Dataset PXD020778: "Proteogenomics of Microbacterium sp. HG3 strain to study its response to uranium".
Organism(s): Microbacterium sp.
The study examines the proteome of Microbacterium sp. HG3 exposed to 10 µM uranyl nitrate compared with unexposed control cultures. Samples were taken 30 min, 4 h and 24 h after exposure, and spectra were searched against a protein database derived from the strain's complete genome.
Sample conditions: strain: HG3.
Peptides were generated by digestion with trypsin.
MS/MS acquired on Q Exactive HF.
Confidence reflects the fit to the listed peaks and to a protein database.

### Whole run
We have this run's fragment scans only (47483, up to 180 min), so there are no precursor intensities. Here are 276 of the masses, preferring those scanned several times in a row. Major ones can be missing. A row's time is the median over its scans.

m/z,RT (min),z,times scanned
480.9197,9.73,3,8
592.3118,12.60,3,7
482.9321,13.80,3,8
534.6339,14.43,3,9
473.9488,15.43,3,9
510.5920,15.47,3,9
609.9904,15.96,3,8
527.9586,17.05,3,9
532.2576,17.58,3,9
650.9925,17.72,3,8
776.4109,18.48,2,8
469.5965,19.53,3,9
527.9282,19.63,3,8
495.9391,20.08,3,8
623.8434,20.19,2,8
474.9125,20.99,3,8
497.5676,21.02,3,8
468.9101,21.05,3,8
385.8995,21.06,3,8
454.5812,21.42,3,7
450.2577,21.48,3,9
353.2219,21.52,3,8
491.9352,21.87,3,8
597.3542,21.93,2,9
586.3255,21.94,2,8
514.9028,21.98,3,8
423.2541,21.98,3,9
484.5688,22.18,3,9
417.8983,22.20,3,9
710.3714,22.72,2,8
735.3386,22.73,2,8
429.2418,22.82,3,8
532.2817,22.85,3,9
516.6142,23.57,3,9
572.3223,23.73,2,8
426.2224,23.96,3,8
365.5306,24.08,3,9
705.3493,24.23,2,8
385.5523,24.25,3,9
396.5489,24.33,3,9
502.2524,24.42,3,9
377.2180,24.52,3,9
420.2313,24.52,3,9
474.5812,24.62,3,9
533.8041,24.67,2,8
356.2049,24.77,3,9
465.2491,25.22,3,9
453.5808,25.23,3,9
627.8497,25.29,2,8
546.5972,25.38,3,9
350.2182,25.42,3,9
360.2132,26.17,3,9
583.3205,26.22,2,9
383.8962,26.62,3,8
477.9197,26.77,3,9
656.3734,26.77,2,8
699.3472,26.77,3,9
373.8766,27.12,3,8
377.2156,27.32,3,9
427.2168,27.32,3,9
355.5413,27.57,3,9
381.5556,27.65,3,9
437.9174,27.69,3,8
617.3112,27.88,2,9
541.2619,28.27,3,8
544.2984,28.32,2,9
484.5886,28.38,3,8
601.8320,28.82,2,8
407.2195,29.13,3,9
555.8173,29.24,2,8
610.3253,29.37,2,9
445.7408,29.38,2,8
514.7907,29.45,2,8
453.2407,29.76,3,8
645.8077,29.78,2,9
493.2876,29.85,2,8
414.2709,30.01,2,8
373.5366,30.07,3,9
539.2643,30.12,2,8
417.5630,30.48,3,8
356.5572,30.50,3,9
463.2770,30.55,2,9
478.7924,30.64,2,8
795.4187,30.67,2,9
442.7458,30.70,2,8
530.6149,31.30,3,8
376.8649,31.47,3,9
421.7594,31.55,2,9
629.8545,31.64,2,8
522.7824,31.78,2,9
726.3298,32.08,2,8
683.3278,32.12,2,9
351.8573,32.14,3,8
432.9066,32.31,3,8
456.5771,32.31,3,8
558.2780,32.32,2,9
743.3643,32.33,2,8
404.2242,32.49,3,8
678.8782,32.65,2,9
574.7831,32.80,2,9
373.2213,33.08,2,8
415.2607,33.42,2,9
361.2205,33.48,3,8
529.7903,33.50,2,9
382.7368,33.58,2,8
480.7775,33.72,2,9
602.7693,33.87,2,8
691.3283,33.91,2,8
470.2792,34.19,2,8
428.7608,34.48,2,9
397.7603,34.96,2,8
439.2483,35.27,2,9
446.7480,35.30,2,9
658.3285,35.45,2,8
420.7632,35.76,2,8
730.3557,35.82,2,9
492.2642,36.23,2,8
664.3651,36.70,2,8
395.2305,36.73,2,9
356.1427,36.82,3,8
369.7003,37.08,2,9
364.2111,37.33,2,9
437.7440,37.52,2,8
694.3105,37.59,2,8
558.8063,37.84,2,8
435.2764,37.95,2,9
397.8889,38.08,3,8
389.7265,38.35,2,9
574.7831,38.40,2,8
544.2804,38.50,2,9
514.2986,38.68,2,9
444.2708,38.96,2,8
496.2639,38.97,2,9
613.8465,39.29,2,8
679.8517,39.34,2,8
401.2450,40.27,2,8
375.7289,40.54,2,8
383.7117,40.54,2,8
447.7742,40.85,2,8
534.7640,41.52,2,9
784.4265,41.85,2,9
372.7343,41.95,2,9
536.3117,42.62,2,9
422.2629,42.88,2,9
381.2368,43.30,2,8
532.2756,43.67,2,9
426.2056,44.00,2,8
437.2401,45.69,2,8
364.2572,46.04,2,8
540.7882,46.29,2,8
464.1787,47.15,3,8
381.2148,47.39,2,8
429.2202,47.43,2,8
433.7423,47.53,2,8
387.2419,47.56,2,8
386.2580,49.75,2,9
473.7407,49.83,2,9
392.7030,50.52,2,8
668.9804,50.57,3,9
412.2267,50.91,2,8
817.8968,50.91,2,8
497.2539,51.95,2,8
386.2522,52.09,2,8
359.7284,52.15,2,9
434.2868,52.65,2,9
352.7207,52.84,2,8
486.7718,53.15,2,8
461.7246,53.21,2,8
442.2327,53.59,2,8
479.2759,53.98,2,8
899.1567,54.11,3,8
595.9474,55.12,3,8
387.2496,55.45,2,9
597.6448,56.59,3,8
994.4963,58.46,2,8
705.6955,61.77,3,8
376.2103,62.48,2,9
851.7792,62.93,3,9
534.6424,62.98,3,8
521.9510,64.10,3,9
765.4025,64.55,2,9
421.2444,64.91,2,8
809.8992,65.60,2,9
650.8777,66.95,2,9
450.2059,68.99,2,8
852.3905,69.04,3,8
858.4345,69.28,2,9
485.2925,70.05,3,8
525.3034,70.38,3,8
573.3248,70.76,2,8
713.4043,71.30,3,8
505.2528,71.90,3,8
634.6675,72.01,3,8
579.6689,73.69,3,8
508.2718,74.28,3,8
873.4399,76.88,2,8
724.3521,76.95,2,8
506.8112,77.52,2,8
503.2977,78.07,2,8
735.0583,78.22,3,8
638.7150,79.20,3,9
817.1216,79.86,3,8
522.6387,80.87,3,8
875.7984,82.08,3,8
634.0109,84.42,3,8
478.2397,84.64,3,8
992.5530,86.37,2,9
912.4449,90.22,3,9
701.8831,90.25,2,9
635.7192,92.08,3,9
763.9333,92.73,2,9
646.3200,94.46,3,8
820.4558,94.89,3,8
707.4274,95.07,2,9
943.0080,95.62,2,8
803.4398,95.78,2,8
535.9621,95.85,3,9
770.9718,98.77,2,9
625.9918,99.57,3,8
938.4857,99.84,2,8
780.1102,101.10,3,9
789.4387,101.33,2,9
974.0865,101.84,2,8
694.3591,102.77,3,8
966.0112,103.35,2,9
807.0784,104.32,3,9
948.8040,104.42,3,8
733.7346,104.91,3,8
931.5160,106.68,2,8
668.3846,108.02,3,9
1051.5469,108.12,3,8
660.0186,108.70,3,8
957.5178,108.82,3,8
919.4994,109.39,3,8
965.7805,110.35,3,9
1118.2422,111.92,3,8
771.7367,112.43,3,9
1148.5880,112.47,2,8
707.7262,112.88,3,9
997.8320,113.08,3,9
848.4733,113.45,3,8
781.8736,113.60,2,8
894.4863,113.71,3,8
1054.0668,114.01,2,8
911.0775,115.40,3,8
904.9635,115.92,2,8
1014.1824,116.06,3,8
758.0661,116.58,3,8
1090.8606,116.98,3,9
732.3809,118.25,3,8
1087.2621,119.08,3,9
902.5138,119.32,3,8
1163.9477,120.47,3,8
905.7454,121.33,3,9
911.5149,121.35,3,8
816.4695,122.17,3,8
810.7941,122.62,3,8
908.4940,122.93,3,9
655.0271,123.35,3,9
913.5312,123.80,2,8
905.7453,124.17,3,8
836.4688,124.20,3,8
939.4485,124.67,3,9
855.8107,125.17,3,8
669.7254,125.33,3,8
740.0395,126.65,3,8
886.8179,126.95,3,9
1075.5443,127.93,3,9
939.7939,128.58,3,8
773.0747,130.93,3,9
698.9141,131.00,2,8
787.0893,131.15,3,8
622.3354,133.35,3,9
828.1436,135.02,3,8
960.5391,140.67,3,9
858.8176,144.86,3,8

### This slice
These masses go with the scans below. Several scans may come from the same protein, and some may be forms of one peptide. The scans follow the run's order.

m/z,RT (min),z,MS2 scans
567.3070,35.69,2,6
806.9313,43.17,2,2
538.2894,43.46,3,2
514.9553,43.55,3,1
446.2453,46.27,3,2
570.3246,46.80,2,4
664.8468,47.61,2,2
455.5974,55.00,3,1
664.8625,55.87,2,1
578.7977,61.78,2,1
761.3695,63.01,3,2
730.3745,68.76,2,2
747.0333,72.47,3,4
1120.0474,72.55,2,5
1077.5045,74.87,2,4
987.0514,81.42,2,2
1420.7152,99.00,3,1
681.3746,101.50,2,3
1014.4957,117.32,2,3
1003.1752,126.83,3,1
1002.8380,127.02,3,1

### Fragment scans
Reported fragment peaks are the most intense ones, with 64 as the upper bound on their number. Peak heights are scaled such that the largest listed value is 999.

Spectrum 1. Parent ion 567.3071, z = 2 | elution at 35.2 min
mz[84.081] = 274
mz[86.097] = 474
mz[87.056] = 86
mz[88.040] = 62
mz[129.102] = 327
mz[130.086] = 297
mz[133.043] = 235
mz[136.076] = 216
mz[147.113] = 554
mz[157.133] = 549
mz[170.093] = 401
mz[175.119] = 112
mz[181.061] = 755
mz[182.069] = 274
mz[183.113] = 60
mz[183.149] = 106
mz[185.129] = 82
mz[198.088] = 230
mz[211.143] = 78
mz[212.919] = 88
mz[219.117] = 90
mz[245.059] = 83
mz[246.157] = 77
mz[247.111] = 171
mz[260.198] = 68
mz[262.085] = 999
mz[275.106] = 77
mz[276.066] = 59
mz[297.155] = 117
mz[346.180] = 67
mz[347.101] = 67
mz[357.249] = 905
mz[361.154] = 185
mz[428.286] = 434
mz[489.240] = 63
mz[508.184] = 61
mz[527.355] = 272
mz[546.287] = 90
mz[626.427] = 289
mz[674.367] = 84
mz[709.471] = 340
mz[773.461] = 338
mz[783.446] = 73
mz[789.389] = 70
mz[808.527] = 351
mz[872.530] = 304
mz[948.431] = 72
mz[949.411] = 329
Candidate: NM[Oxidation]VM[Oxidation]VVAPLK (0.99)
Protein: Translation initiation factor IF-3 (infC, A0AAD3X251, Microbacterium maritypicum)
Ion assignments:
262.09: b2+
357.25: y3+
147.11: y1+
86.10: imm(L/I)
428.29: y4+
808.53: y8-CH4SO+
773.46: y7+
129.10: y1-H2O+
872.53: y8+
130.09: y1-NH3+
626.43: y6+
84.08: imm(K-NH3)
527.36: y5+
198.09: b2-CH4SO+
361.15: b3+
247.11: int M[Oxidation]V
297.16: b3-CH4SO+
183.15: int PL-CO
219.12: int M[Oxidation]V-CO
87.06: a1+
245.06: b2-NH3+
211.14: int PL
260.20: y2+
346.18: int VM[Oxidation]V
508.18: b4+

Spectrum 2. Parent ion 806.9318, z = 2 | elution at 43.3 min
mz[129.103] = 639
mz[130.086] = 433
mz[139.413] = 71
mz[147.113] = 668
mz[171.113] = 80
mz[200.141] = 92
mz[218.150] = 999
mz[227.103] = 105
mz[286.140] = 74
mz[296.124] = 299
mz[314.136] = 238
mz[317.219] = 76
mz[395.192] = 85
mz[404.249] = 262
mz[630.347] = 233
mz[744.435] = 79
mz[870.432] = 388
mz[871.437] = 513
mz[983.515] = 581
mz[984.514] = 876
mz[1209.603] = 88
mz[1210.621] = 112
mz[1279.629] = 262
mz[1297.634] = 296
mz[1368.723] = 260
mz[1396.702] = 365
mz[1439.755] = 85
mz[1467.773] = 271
Candidate: VADALREDIPESVAK (0.99)
Ion assignments:
218.15: y2+
147.11: y1+
129.10: y1-H2O+
983.52: b9+
130.09: y1-NH3+
870.43: b8+
296.12: int PES-H2O
404.25: y4+
1279.63: b12-NH3+
314.14: int PES
630.35: y6+
227.10: int PE
200.14: y2-H2O+
1209.60: b11+
171.11: b2+
317.22: y3+
286.14: b3+

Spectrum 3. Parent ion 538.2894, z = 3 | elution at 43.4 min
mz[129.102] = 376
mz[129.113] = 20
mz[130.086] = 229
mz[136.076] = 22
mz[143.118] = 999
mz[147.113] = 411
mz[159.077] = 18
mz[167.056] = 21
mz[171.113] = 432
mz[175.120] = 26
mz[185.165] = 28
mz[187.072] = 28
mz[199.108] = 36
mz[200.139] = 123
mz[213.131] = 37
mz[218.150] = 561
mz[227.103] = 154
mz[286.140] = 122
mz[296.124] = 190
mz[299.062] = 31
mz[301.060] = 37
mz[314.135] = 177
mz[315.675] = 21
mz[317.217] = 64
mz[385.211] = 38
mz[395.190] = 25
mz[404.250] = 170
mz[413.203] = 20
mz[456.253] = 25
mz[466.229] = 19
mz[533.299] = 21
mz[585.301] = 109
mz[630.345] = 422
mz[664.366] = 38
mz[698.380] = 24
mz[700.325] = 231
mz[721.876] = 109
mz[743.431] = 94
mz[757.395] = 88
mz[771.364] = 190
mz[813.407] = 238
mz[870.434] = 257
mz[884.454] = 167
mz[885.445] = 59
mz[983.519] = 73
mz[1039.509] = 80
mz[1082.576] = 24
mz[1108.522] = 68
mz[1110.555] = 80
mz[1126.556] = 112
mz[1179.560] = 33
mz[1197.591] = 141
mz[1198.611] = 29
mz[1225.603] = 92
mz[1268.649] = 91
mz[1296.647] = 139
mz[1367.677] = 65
The same neutral mass as scan 2, in a different charge state and at about the same time. Recurring here: that scan's b3+, b8+, b9+, y1+, y2+, y3+, y4+ and y6+.
Candidate: VADALREDIPESVAK (0.99)
Ion assignments:
143.12: a2+
218.15: y2+
171.11: b2+
630.35: y6+
147.11: y1+
129.10: y1-H2O+
870.43: b8+
130.09: y1-NH3+
296.12: int PES-H2O
314.14: int PES
404.25: y4+
227.10: int PE
1296.65: b12+
200.14: y2-H2O+
286.14: b3+
721.88: y13++
743.43: y7+
1268.65: a12+
757.40: y14++
983.52: b9+
317.22: y3+
664.37: y12++
199.11: int PE-CO
187.07: int AD
533.30: y5+
315.68: y6++
129.11: imm(R)
413.20: int PESV
159.08: int AD-CO

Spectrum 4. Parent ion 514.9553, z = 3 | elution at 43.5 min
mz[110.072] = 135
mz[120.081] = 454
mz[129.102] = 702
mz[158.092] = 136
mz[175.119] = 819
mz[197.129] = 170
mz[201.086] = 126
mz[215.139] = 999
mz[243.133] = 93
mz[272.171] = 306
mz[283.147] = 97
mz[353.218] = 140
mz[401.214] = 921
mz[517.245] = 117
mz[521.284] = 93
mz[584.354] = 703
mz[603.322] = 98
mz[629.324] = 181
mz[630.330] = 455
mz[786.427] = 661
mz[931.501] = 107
Candidate: no confident match

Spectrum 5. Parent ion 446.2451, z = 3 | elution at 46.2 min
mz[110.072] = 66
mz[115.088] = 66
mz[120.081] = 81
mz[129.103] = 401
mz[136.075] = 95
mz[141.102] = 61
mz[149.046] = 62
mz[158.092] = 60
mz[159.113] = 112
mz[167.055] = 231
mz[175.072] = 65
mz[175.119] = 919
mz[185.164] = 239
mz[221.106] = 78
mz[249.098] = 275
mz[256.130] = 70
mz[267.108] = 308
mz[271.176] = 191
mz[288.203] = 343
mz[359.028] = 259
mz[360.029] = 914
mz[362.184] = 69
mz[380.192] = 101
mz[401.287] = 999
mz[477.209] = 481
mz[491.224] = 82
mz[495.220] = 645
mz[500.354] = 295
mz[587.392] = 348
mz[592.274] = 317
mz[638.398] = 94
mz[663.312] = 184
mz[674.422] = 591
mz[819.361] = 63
Candidate: EHLDPASSVLLR (0.99)
Ion assignments:
401.29: y3+
175.12: y1+
495.22: b4+
674.42: y6+
477.21: b4-H2O+
587.39: y5+
288.20: y2+
592.27: b5+
267.11: b2+
500.35: y4+
249.10: b2-H2O+
271.18: y2-NH3+
663.31: b6+
380.19: b3+
256.13: int PAS
362.18: b3-H2O+
110.07: imm(H)
175.07: int SS
819.36: b8-H2O+
158.09: y1-NH3+

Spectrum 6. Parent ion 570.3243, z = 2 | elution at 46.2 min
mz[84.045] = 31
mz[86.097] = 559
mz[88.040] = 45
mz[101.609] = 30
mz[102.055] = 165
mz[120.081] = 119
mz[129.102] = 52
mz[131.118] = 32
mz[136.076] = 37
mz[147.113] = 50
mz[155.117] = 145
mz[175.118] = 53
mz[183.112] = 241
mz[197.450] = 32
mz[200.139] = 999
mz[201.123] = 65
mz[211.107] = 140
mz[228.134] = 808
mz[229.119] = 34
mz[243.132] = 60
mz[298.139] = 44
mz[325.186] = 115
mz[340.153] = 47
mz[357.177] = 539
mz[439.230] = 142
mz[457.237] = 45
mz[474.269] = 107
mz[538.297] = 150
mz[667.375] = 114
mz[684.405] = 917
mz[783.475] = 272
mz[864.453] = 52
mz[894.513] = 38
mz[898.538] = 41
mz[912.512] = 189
Candidate: NLEVPLNNVK (0.99)
Protein: Sphingosine kinase (MLI01_19900, A0A4Y4B5I1, Microbacterium maritypicum)
Ion assignments:
200.14: a2+
684.41: y6+
228.13: b2+
86.10: imm(L/I)
357.18: b3+
783.48: y7+
912.51: y8+
102.06: imm(E)
538.30: int PLNNV
439.23: int PLNN
211.11: b2-NH3+
325.19: int PLN
667.38: y6-NH3+
474.27: y4+
201.12: int EV-CO
243.13: int LE
129.10: y1-H2O+
147.11: y1+
340.15: b3-NH3+
457.24: y4-NH3+
894.51: y8-H2O+
229.12: int EV
84.05: imm(E-H2O)

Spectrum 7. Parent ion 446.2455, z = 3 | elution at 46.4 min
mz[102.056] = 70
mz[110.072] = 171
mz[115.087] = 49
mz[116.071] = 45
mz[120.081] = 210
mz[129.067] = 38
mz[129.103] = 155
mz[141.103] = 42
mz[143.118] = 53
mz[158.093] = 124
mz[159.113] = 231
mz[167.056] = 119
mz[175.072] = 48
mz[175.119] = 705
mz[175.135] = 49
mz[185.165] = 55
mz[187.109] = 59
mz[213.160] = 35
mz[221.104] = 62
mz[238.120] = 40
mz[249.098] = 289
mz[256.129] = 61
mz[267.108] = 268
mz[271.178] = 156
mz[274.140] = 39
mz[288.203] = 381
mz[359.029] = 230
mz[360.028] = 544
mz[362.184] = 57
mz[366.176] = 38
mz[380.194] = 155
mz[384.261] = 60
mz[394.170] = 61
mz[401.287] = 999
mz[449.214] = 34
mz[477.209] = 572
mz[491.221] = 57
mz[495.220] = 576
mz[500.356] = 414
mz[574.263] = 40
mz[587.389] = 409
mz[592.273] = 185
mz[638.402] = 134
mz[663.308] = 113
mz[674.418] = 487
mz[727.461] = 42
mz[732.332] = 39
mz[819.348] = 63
Same precursor as scan 5 and at about the same time. Recurring here: that scan's b5+, b6+, y1+, y2+, y3+, y4+, y5+ and y6+.
Candidate: EHLDPASSVLLR (0.99)
Ion assignments:
401.29: y3+
175.12: y1+
495.22: b4+
477.21: b4-H2O+
674.42: y6+
500.36: y4+
587.39: y5+
288.20: y2+
249.10: b2-H2O+
267.11: b2+
159.11: int SV-CO
592.27: b5+
110.07: imm(H)
271.18: y2-NH3+
380.19: b3+
158.09: y1-NH3+
663.31: b6+
102.06: a1+
256.13: int PAS
384.26: y3-NH3+
187.11: int SV
362.18: b3-H2O+
185.17: int VL-CO
175.07: int SS
238.12: int PAS-H2O
574.26: b5-H2O+
732.33: b7-H2O+
274.14: int SSV
366.18: int HLD
213.16: int VL

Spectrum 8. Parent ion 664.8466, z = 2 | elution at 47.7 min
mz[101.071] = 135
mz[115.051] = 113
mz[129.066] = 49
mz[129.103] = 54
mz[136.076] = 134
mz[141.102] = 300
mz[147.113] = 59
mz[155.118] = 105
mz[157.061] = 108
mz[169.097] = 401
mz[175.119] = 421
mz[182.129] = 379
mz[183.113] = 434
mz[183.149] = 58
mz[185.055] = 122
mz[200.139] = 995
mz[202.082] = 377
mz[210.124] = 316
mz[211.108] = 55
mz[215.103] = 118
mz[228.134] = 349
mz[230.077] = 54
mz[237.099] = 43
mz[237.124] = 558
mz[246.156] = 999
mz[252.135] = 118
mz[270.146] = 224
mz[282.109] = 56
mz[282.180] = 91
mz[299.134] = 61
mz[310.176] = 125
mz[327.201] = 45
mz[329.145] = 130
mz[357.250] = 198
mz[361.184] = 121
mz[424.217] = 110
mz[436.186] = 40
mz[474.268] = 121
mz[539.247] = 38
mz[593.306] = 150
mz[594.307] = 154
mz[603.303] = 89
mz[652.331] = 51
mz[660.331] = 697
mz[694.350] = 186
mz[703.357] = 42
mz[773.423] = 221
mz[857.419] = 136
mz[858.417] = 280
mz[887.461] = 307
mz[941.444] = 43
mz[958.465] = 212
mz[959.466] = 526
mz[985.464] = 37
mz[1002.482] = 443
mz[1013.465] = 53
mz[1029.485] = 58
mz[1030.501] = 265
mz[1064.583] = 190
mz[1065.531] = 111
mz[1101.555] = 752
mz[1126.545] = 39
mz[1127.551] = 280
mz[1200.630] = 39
Candidate: QVVDNLGEIDAR (0.99)
Protein: DNA topoisomerase 1 (topA_1, A0A4Y4B4J7, Microbacterium maritypicum)
Ion assignments:
246.16: y2+
200.14: a2+
1101.56: y10+
660.33: y6+
1002.48: y9+
175.12: y1+
228.13: b2+
210.12: b2-H2O+
887.46: y8+
773.42: y7+
101.07: a1+
329.15: int VDN
310.18: b3-NH3+
474.27: y4+
361.18: y3+
215.10: int VD
1065.53: b10-H2O+
424.22: b4-H2O+
603.30: y5+
211.11: b2-NH3+
230.08: int DN
652.33: b6-NH3+
327.20: b3+
1200.63: y11+
539.25: b5-NH3+
985.46: y9-NH3+
Probable second peptide in the scan: SNPATYTGVFDR (2+), giving b2+ 202.08, b3+ 299.13, y5+ 593.31, y6+ 694.35, y7+ 857.42, y8+ 958.47

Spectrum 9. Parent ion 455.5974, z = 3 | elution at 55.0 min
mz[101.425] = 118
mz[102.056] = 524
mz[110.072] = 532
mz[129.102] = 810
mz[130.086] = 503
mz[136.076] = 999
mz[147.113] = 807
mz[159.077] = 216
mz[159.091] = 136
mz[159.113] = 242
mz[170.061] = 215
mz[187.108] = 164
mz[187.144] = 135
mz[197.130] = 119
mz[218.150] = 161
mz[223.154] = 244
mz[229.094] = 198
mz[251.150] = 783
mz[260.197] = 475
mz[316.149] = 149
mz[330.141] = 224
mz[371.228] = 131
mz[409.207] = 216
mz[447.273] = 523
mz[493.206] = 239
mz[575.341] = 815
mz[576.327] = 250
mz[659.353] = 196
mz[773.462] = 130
Candidate: HLPVETISVELK (0.90)
Protein: Sphingosine kinase (MLI01_19900, A0A4Y4B5I1, Microbacterium maritypicum)
Ion assignments:
575.34: y5+
129.10: y1-H2O+
147.11: y1+
251.15: b2+
110.07: imm(H)
102.06: imm(E)
447.27: b4+
130.09: y1-NH3+
260.20: y2+
223.15: a2+
159.11: int SV-CO
659.35: b6-H2O+
187.11: int SV
316.15: int SVE
371.23: y3-H2O+
197.13: int PV

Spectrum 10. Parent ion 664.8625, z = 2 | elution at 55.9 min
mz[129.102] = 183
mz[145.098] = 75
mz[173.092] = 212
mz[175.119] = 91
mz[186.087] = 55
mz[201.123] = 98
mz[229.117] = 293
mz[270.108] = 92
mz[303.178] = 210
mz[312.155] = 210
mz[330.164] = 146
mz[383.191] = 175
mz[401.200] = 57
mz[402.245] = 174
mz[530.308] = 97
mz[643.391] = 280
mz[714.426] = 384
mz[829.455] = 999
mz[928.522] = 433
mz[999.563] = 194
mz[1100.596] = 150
Candidate: LDTAVDALQVGAR (0.99)
Ion assignments:
829.46: y8+
928.52: y9+
714.43: y7+
229.12: b2+
643.39: y6+
173.09: int TA
303.18: y3+
312.16: b3-H2O+
999.56: y10+
383.19: b4-H2O+
402.25: y4+
1100.60: y11+
330.16: b3+
201.12: a2+
530.31: y5+
175.12: y1+
145.10: int TA-CO
401.20: b4+

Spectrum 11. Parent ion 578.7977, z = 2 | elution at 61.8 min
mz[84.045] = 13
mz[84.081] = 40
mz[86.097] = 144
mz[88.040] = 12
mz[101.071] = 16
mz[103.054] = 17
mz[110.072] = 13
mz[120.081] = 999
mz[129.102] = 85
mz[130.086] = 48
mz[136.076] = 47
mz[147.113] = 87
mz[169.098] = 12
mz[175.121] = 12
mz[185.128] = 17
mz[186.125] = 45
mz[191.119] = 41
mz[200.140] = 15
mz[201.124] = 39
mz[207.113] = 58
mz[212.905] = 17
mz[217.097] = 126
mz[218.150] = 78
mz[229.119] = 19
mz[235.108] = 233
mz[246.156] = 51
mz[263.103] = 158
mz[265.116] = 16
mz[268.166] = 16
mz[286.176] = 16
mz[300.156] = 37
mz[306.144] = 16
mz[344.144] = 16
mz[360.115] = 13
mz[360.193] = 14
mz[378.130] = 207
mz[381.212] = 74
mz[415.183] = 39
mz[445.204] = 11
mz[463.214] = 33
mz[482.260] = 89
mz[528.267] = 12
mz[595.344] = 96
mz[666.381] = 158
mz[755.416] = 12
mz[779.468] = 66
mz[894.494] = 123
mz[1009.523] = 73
Candidate: FDDLALTYAK (0.99)
Ion assignments:
120.08: imm(F)
235.11: a2+
378.13: b3+
666.38: y6+
263.10: b2+
86.10: imm(L/I)
894.49: y8+
595.34: y5+
482.26: y4+
147.11: y1+
129.10: y1-H2O+
218.15: y2+
381.21: y3+
1009.52: y9+
779.47: y7+
130.09: y1-NH3+
136.08: imm(Y)
84.08: imm(K-NH3)
415.18: int DDLA
201.12: y2-NH3+
300.16: int DLA
229.12: int DL
185.13: int LA
268.17: int ALT-H2O
286.18: int ALT
344.14: int DDL
200.14: y2-H2O+
360.12: b3-H2O+
88.04: imm(D)

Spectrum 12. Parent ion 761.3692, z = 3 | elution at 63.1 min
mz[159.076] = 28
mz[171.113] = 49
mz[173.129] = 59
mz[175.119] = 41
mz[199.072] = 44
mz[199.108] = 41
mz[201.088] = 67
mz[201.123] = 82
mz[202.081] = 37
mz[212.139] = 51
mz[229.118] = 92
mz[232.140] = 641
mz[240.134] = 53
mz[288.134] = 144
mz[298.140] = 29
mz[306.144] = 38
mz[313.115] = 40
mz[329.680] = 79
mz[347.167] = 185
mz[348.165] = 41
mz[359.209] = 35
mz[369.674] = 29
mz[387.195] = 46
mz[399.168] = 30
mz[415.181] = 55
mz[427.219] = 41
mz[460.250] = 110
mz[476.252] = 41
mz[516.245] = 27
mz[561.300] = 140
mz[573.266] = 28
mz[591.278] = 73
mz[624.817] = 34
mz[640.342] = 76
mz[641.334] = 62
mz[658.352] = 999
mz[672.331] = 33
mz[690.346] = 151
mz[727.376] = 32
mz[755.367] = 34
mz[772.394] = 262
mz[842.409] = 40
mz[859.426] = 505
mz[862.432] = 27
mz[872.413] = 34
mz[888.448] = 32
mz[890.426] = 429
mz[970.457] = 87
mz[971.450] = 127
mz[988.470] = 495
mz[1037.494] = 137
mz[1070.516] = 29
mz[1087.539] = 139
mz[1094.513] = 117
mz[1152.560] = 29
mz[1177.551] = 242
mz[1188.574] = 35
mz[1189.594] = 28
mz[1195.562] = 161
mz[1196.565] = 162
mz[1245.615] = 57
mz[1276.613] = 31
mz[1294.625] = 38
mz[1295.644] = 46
Candidate: KFAEDVAEFGTVESNPTIDGR (0.99)
Protein: Translation initiation factor IF-3 (infC, A0AAD3X251, Microbacterium maritypicum)
Ion assignments:
658.35: y6+
232.14: y2+
859.43: y8+
988.47: y9+
890.43: b8+
772.39: y7+
1177.55: b11-H2O+
347.17: y3+
1196.57: b11+ M+1
1195.56: b11+
690.35: b6+
288.13: int FGT-H2O
561.30: y5+
1087.54: y10+
1037.49: b9+
971.45: y9-NH3+
1094.51: b10+
460.25: y4+
229.12: int VE
970.46: y9-H2O+
201.12: int TV
329.68: y6++
640.34: y6-H2O+
591.28: b5+
201.09: int AE
173.13: int TV-CO
1245.62: y12+
415.18: int AEDV
171.11: int VA
427.22: int PTID
199.11: int PT
476.25: b4+
175.12: y1+
1294.63: b12+
306.14: int FGT
202.08: int SN
872.41: b8-H2O+
755.37: parent-H2O+++
672.33: b6-H2O+
1276.61: b12-H2O+
1070.52: y10-NH3+
573.27: b5-H2O+
159.08: int GT
862.43: a8+

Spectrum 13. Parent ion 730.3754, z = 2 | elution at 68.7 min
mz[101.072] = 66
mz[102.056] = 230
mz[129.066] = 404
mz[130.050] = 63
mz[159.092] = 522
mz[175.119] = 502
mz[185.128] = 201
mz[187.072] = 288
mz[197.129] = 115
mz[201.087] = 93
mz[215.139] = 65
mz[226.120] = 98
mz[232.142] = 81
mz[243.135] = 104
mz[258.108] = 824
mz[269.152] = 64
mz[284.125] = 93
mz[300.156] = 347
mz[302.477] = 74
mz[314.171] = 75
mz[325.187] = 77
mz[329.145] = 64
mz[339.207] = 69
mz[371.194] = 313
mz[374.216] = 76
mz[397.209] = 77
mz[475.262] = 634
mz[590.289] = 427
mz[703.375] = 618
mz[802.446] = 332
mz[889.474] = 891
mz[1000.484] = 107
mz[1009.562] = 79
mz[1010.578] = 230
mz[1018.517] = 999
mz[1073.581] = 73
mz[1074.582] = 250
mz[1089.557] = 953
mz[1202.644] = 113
Candidate: AGELAESVLDTAAGR (0.99)
Ion assignments:
1018.52: y10+
1089.56: y11+
889.47: y9+
258.11: b3+
475.26: y5+
703.38: y7+
175.12: y1+
590.29: y6+
129.07: b2+
300.16: int GEL
802.45: y8+
371.19: b4+
187.07: int GE
102.06: imm(E)
185.13: int LA
1202.64: y12+
243.14: int EL
201.09: int AE
232.14: y2+
374.22: y4+
314.17: int ELA
101.07: a2+
215.14: int EL-CO

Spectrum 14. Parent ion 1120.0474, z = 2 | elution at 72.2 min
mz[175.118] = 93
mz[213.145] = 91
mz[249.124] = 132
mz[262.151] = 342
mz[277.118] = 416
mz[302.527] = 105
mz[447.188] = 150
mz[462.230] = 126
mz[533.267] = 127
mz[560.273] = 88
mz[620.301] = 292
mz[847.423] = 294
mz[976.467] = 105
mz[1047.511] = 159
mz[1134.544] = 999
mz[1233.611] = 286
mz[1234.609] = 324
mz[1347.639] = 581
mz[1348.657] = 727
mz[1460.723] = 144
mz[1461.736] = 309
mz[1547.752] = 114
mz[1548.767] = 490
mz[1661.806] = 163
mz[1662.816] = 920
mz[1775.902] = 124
Candidate: FESTINSLNVSAENLSAAESR (0.99)
Ion assignments:
1134.54: y11+
1347.64: y13+
277.12: b2+
262.15: y2+
1234.61: y12+ M+1
847.42: y8+
620.30: y6+
1233.61: y12+
1661.81: y16+
1047.51: y10+
447.19: b4-H2O+
1460.72: y14+
249.12: a2+
533.27: y5+
462.23: y4+
1547.75: y15+
976.47: y9+
175.12: y1+
560.27: b5-H2O+

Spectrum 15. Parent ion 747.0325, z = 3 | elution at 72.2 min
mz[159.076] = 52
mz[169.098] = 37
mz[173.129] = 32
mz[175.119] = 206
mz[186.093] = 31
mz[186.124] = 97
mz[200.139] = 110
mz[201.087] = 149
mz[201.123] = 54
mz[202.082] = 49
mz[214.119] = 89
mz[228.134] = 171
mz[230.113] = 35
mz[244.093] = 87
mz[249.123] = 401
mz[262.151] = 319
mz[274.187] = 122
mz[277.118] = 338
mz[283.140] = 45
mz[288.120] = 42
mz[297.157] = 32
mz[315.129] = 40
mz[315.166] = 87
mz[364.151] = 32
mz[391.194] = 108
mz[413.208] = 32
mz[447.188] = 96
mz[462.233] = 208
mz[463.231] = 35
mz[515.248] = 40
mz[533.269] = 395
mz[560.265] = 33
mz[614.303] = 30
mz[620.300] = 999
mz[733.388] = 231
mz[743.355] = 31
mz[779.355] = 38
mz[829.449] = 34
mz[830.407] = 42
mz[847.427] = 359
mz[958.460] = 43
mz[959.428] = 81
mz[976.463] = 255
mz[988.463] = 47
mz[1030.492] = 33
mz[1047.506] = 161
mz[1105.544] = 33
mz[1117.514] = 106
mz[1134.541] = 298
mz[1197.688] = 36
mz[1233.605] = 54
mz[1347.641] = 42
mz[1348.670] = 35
Same neutral mass as scan 14, at another charge and at about the same time. Shared peaks include scan 14's y5+, y6+, y8+, y9+, y10+, y11+, y12+ and y13+.
Candidate: FESTINSLNVSAENLSAAESR (0.99)
Ion assignments:
620.30: y6+
249.12: a2+
533.27: y5+
847.43: y8+
277.12: b2+
262.15: y2+
1134.54: y11+
976.46: y9+
733.39: y7+
462.23: y4+
175.12: y1+
228.13: int IN
1047.51: y10+
201.09: int AE
200.14: int IN-CO
391.19: y3+
1117.51: y11-NH3+
186.12: int NV-CO
447.19: b4-H2O+
214.12: int NV
244.09: int EN
315.17: int INS
1233.61: y12+
201.12: int SL
159.08: int SA
202.08: int NS
988.46: b9-H2O+
958.46: y9-H2O+
830.41: y8-NH3+
1347.64: y13+
288.12: int SAE
315.13: int AEN
779.36: b7+
230.11: int SAA
1105.54: b10+
560.27: b5-H2O+
1030.49: y10-NH3+
297.16: int INS-H2O
364.15: b3+
173.13: int SL-CO

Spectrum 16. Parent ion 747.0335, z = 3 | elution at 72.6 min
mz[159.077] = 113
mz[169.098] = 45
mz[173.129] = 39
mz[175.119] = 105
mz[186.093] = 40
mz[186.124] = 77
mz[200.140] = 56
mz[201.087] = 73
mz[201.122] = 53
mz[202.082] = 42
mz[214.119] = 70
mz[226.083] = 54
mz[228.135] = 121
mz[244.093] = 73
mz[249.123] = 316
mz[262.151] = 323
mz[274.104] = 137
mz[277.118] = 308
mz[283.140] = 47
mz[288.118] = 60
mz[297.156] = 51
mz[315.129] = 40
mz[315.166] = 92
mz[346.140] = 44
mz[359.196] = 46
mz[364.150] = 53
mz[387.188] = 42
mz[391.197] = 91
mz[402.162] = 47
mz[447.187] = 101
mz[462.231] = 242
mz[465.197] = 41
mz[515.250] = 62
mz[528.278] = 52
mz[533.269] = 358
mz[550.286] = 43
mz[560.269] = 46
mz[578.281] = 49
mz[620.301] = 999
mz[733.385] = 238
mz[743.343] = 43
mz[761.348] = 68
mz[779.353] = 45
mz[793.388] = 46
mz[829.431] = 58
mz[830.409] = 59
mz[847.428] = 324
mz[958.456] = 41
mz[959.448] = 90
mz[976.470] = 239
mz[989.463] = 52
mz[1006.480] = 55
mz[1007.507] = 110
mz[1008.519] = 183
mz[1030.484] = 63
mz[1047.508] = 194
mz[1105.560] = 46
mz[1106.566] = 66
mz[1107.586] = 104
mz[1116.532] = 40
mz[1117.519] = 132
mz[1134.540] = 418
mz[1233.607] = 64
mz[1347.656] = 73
Same neutral mass as scan 14, in a different charge state and at about the same time. Shared peaks include that scan's y5+, y6+, y8+, y9+, y10+, y11+, y12+ and y13+.
Candidate: FESTINSLNVSAENLSAAESR (0.99)
Ion assignments:
620.30: y6+
1134.54: y11+
533.27: y5+
847.43: y8+
262.15: y2+
249.12: a2+
277.12: b2+
462.23: y4+
976.47: y9+
733.39: y7+
1047.51: y10+
1117.52: y11-NH3+
228.14: int IN
159.08: int SA
175.12: y1+
447.19: b4-H2O+
315.17: int INS
391.20: y3+
959.45: y9-NH3+
186.12: int NV-CO
201.09: int AE
244.09: int EN
1347.66: y13+
214.12: int NV
761.35: b7-H2O+
1233.61: y12+
1030.48: y10-NH3+
288.12: int SAE
830.41: y8-NH3+
200.14: int IN-CO
1006.48: b9+
226.08: int EN-H2O
201.12: int SL
364.15: b3+
989.46: b9-NH3+
297.16: int INS-H2O
578.28: b5+
402.16: int SAEN
560.27: b5-H2O+
1105.56: b10+
779.35: b7+
346.14: b3-H2O+
550.29: a5+
202.08: int NS
387.19: int VSAE
958.46: y9-H2O+
465.20: b4+
315.13: int AEN
1116.53: y11-H2O+
173.13: int SL-CO

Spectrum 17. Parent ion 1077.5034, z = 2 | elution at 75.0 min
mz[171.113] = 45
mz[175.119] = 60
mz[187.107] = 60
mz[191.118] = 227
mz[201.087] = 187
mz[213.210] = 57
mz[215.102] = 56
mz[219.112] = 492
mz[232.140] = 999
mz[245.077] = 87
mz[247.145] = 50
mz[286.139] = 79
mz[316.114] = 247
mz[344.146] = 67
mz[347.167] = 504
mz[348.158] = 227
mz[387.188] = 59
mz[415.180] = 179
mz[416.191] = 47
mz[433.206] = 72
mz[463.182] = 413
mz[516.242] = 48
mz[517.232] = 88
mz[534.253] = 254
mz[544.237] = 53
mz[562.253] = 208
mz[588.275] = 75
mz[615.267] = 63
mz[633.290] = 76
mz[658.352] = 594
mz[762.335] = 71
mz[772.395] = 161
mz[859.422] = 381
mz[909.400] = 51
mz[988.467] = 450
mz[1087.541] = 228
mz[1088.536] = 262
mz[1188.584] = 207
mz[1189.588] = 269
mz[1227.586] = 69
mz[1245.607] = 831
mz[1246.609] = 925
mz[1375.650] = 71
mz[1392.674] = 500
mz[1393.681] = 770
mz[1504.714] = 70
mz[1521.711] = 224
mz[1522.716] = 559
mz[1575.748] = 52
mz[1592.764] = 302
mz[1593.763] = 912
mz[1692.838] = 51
Compared with scan 12, the neutral mass is about 128.09 Da lighter. The peaks in common include scan 12's y2+, y3+, y6+, y7+, y8+, y9+, y10+ and y12+. Moved by the same mass: scan 12's b4+ to 348.16 (b3+ here), b5+ to 463.18 (b4+ here), b6+ to 562.25 (b5+ here), b8+ to 762.34 (b7+ here), b9+ to 909.40 (b8+ here).
Candidate: FAEDVAEFGTVESNPTIDGR (0.99)
Protein: Translation initiation factor IF-3 (infC, A0AAD3X251, Microbacterium maritypicum)
Ion assignments:
232.14: y2+
1246.61: y12+ M+1
1245.61: y12+
1393.68: y13+ M+1
658.35: y6+
347.17: y3+
1392.67: y13+
219.11: b2+
988.47: y9+
463.18: b4+
859.42: y8+
1592.76: y15+
1189.59: y11+ M+1
1088.54: y10+ M+1
534.25: a5+
316.11: int AED
1087.54: y10+
191.12: a2+
348.16: b3+
1521.71: y14+
562.25: b5+
1188.58: y11+
201.09: int AE
415.18: int AEDV
772.40: y7+
245.08: int ED
286.14: int DVA
633.29: b6+
1375.65: y13-NH3+
762.34: b7+
1227.59: y12-H2O+
344.15: int EDV
187.11: int DV-CO
175.12: y1+
387.19: int GTVE
215.10: int DV
544.24: b5-H2O+
909.40: b8+
171.11: int VA

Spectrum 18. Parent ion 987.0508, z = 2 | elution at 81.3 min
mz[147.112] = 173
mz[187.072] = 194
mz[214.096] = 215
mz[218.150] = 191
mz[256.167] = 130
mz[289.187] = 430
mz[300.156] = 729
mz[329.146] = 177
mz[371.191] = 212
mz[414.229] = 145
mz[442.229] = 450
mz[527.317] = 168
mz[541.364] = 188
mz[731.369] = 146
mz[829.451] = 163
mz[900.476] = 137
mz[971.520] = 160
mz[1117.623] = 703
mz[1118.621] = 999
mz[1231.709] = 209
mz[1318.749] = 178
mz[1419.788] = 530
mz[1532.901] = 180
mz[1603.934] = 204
Candidate: GEIAALTSLPKDELFVAAK (0.90)
Ion assignments:
300.16: b3+
1117.62: y10+
442.23: b5+
289.19: y3+
371.19: b4+
187.07: b2+
218.15: y2+
147.11: y1+
256.17: int IAA

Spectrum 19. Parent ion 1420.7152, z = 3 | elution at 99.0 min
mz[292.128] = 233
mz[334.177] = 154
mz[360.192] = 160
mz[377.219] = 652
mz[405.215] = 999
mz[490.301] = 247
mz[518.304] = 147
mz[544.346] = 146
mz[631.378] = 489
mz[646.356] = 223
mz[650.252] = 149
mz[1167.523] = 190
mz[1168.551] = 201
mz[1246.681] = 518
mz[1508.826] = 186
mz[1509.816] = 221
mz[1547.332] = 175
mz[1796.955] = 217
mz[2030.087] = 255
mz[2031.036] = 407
Candidate: no reliable match

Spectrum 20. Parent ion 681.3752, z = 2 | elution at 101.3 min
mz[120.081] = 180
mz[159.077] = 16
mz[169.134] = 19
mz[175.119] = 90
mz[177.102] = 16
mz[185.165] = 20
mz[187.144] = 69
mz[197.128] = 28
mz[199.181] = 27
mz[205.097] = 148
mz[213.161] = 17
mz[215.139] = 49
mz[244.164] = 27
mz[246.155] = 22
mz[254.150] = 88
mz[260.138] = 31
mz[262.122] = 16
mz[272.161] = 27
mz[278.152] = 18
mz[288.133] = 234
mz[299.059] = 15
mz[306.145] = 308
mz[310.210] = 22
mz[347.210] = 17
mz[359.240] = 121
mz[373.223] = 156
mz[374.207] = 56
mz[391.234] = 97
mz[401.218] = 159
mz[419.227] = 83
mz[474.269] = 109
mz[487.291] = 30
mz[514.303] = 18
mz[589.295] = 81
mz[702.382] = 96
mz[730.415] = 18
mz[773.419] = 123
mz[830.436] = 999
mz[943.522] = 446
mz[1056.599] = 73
Candidate: FGTLIGALDDLAR (0.99)
Protein: Uncharacterized protein (F6W70_00950, A0AAD3X2V0, Microbacterium maritypicum)
Ion assignments:
830.44: y8+
943.52: y9+
306.15: b3+
288.13: b3-H2O+
120.08: imm(F)
401.22: b4-H2O+
205.10: b2+
773.42: y7+
359.24: y3+
474.27: y4+
391.23: a4+
702.38: y6+
175.12: y1+
254.15: int GTL-H2O
419.23: b4+
589.30: y5+
1056.60: y10+
187.14: int TL-CO
215.14: int TL
197.13: int TL-H2O
272.16: int GTL
246.16: y2+
514.30: b5-H2O+
278.15: a3+
159.08: int GT
177.10: a2+

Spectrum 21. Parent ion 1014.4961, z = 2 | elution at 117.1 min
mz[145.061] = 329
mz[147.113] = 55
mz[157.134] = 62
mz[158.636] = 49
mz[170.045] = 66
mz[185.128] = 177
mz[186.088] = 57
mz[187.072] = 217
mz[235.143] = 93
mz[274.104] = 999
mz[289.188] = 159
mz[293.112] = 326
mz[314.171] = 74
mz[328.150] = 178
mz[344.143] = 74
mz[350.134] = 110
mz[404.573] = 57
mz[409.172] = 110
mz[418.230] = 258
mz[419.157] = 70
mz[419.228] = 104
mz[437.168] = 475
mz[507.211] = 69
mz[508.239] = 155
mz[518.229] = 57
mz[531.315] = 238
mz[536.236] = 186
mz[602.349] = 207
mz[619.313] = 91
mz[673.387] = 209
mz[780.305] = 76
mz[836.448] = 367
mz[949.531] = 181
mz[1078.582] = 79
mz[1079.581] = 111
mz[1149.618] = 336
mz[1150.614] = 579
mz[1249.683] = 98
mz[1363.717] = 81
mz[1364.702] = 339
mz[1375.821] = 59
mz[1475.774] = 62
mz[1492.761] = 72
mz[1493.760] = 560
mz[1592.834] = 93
Candidate: SGEYVEDVAELYAAIEAAK (0.99)
Ion assignments:
274.10: b3+
437.17: b4+
836.45: y8+
1149.62: y11+
145.06: b2+
293.11: int EY
418.23: y4+
531.32: y5+
187.07: int GE
673.39: y7+
602.35: y6+
536.24: b5+
949.53: y9+
185.13: int AI
289.19: y3+
508.24: a5+
350.13: int GEY
409.17: a4+
419.23: int LYAA
1363.72: y13+
1078.58: y10+
780.31: b7+
314.17: int AEL
344.14: int VED
1492.76: y14+
419.16: b4-H2O+
507.21: int YVED
157.13: int AI-CO
518.23: b5-H2O+
147.11: y1+

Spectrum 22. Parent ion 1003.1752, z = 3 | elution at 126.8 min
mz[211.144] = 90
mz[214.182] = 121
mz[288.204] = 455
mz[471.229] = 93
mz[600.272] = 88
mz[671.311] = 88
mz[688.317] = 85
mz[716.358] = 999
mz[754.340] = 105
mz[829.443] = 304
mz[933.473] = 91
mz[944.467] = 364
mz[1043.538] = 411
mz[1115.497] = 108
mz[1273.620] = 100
Candidate: QTSFAAVEVIPLM[Oxidation]EEATEVDIPESDIR as its M+2 isotope (0.90)
Ion assignments:
716.36: y6+
288.20: y2+
1043.54: y9+
944.47: y8+
829.44: y7+
1273.62: y11+
933.47: b9+
211.14: int IP

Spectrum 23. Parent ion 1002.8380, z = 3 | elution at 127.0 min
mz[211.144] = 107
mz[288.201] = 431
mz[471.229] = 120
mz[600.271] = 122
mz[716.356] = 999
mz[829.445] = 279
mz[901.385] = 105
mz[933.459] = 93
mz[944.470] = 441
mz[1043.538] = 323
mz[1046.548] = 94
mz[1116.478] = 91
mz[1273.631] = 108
Candidate: QTSFAAVEVIPLM[Oxidation]EEATEVDIPESDIR as its M+1 isotope (0.90)
Ion assignments:
716.36: y6+
944.47: y8+
288.20: y2+
1043.54: y9+
829.45: y7+
1273.63: y11+
211.14: int IP
1046.55: b10+
933.46: b9+

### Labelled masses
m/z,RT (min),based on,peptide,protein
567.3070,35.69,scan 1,NM[Oxidation]VM[Oxidation]VVAPLK,infC
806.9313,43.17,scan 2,VADALREDIPESVAK,-
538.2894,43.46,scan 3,VADALREDIPESVAK,-
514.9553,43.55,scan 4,unassigned,-
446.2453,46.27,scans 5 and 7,EHLDPASSVLLR,-
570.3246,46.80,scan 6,NLEVPLNNVK,Sphingosine kinase (A0A4Y4B5I1)
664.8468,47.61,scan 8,QVVDNLGEIDAR,DNA topoisomerase 1 (A0A4Y4B4J7)
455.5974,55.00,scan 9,HLPVETISVELK,Sphingosine kinase (A0A4Y4B5I1)
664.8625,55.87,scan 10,LDTAVDALQVGAR,-
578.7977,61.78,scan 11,FDDLALTYAK,-
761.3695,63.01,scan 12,KFAEDVAEFGTVESNPTIDGR,infC
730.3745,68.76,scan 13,AGELAESVLDTAAGR,-
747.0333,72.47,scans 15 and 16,FESTINSLNVSAENLSAAESR,-
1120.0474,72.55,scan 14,FESTINSLNVSAENLSAAESR,-
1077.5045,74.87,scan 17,FAEDVAEFGTVESNPTIDGR,infC
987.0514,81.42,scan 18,GEIAALTSLPKDELFVAAK,-
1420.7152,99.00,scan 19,unassigned,-
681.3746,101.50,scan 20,FGTLIGALDDLAR,Uncharacterized protein (A0AAD3X2V0)
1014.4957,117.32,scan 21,SGEYVEDVAELYAAIEAAK,-
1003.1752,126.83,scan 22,QTSFAAVEVIPLM[Oxidation]EEATEVDIPESDIR as its M+2 isotope,-
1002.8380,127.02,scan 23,QTSFAAVEVIPLM[Oxidation]EEATEVDIPESDIR as its M+1 isotope,-

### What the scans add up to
- Scans 1, 12 and 17: 3 peptides of Translation initiation factor IF-3 (infC, A0AAD3X251, Microbacterium maritypicum). These scans cover residues 138-168 of its 207 residues.
- Scans 6 and 9: 2 peptides of Sphingosine kinase (MLI01_19900, A0A4Y4B5I1, Microbacterium maritypicum). These scans cover residues 103-112 and 271-282 of its 312 residues.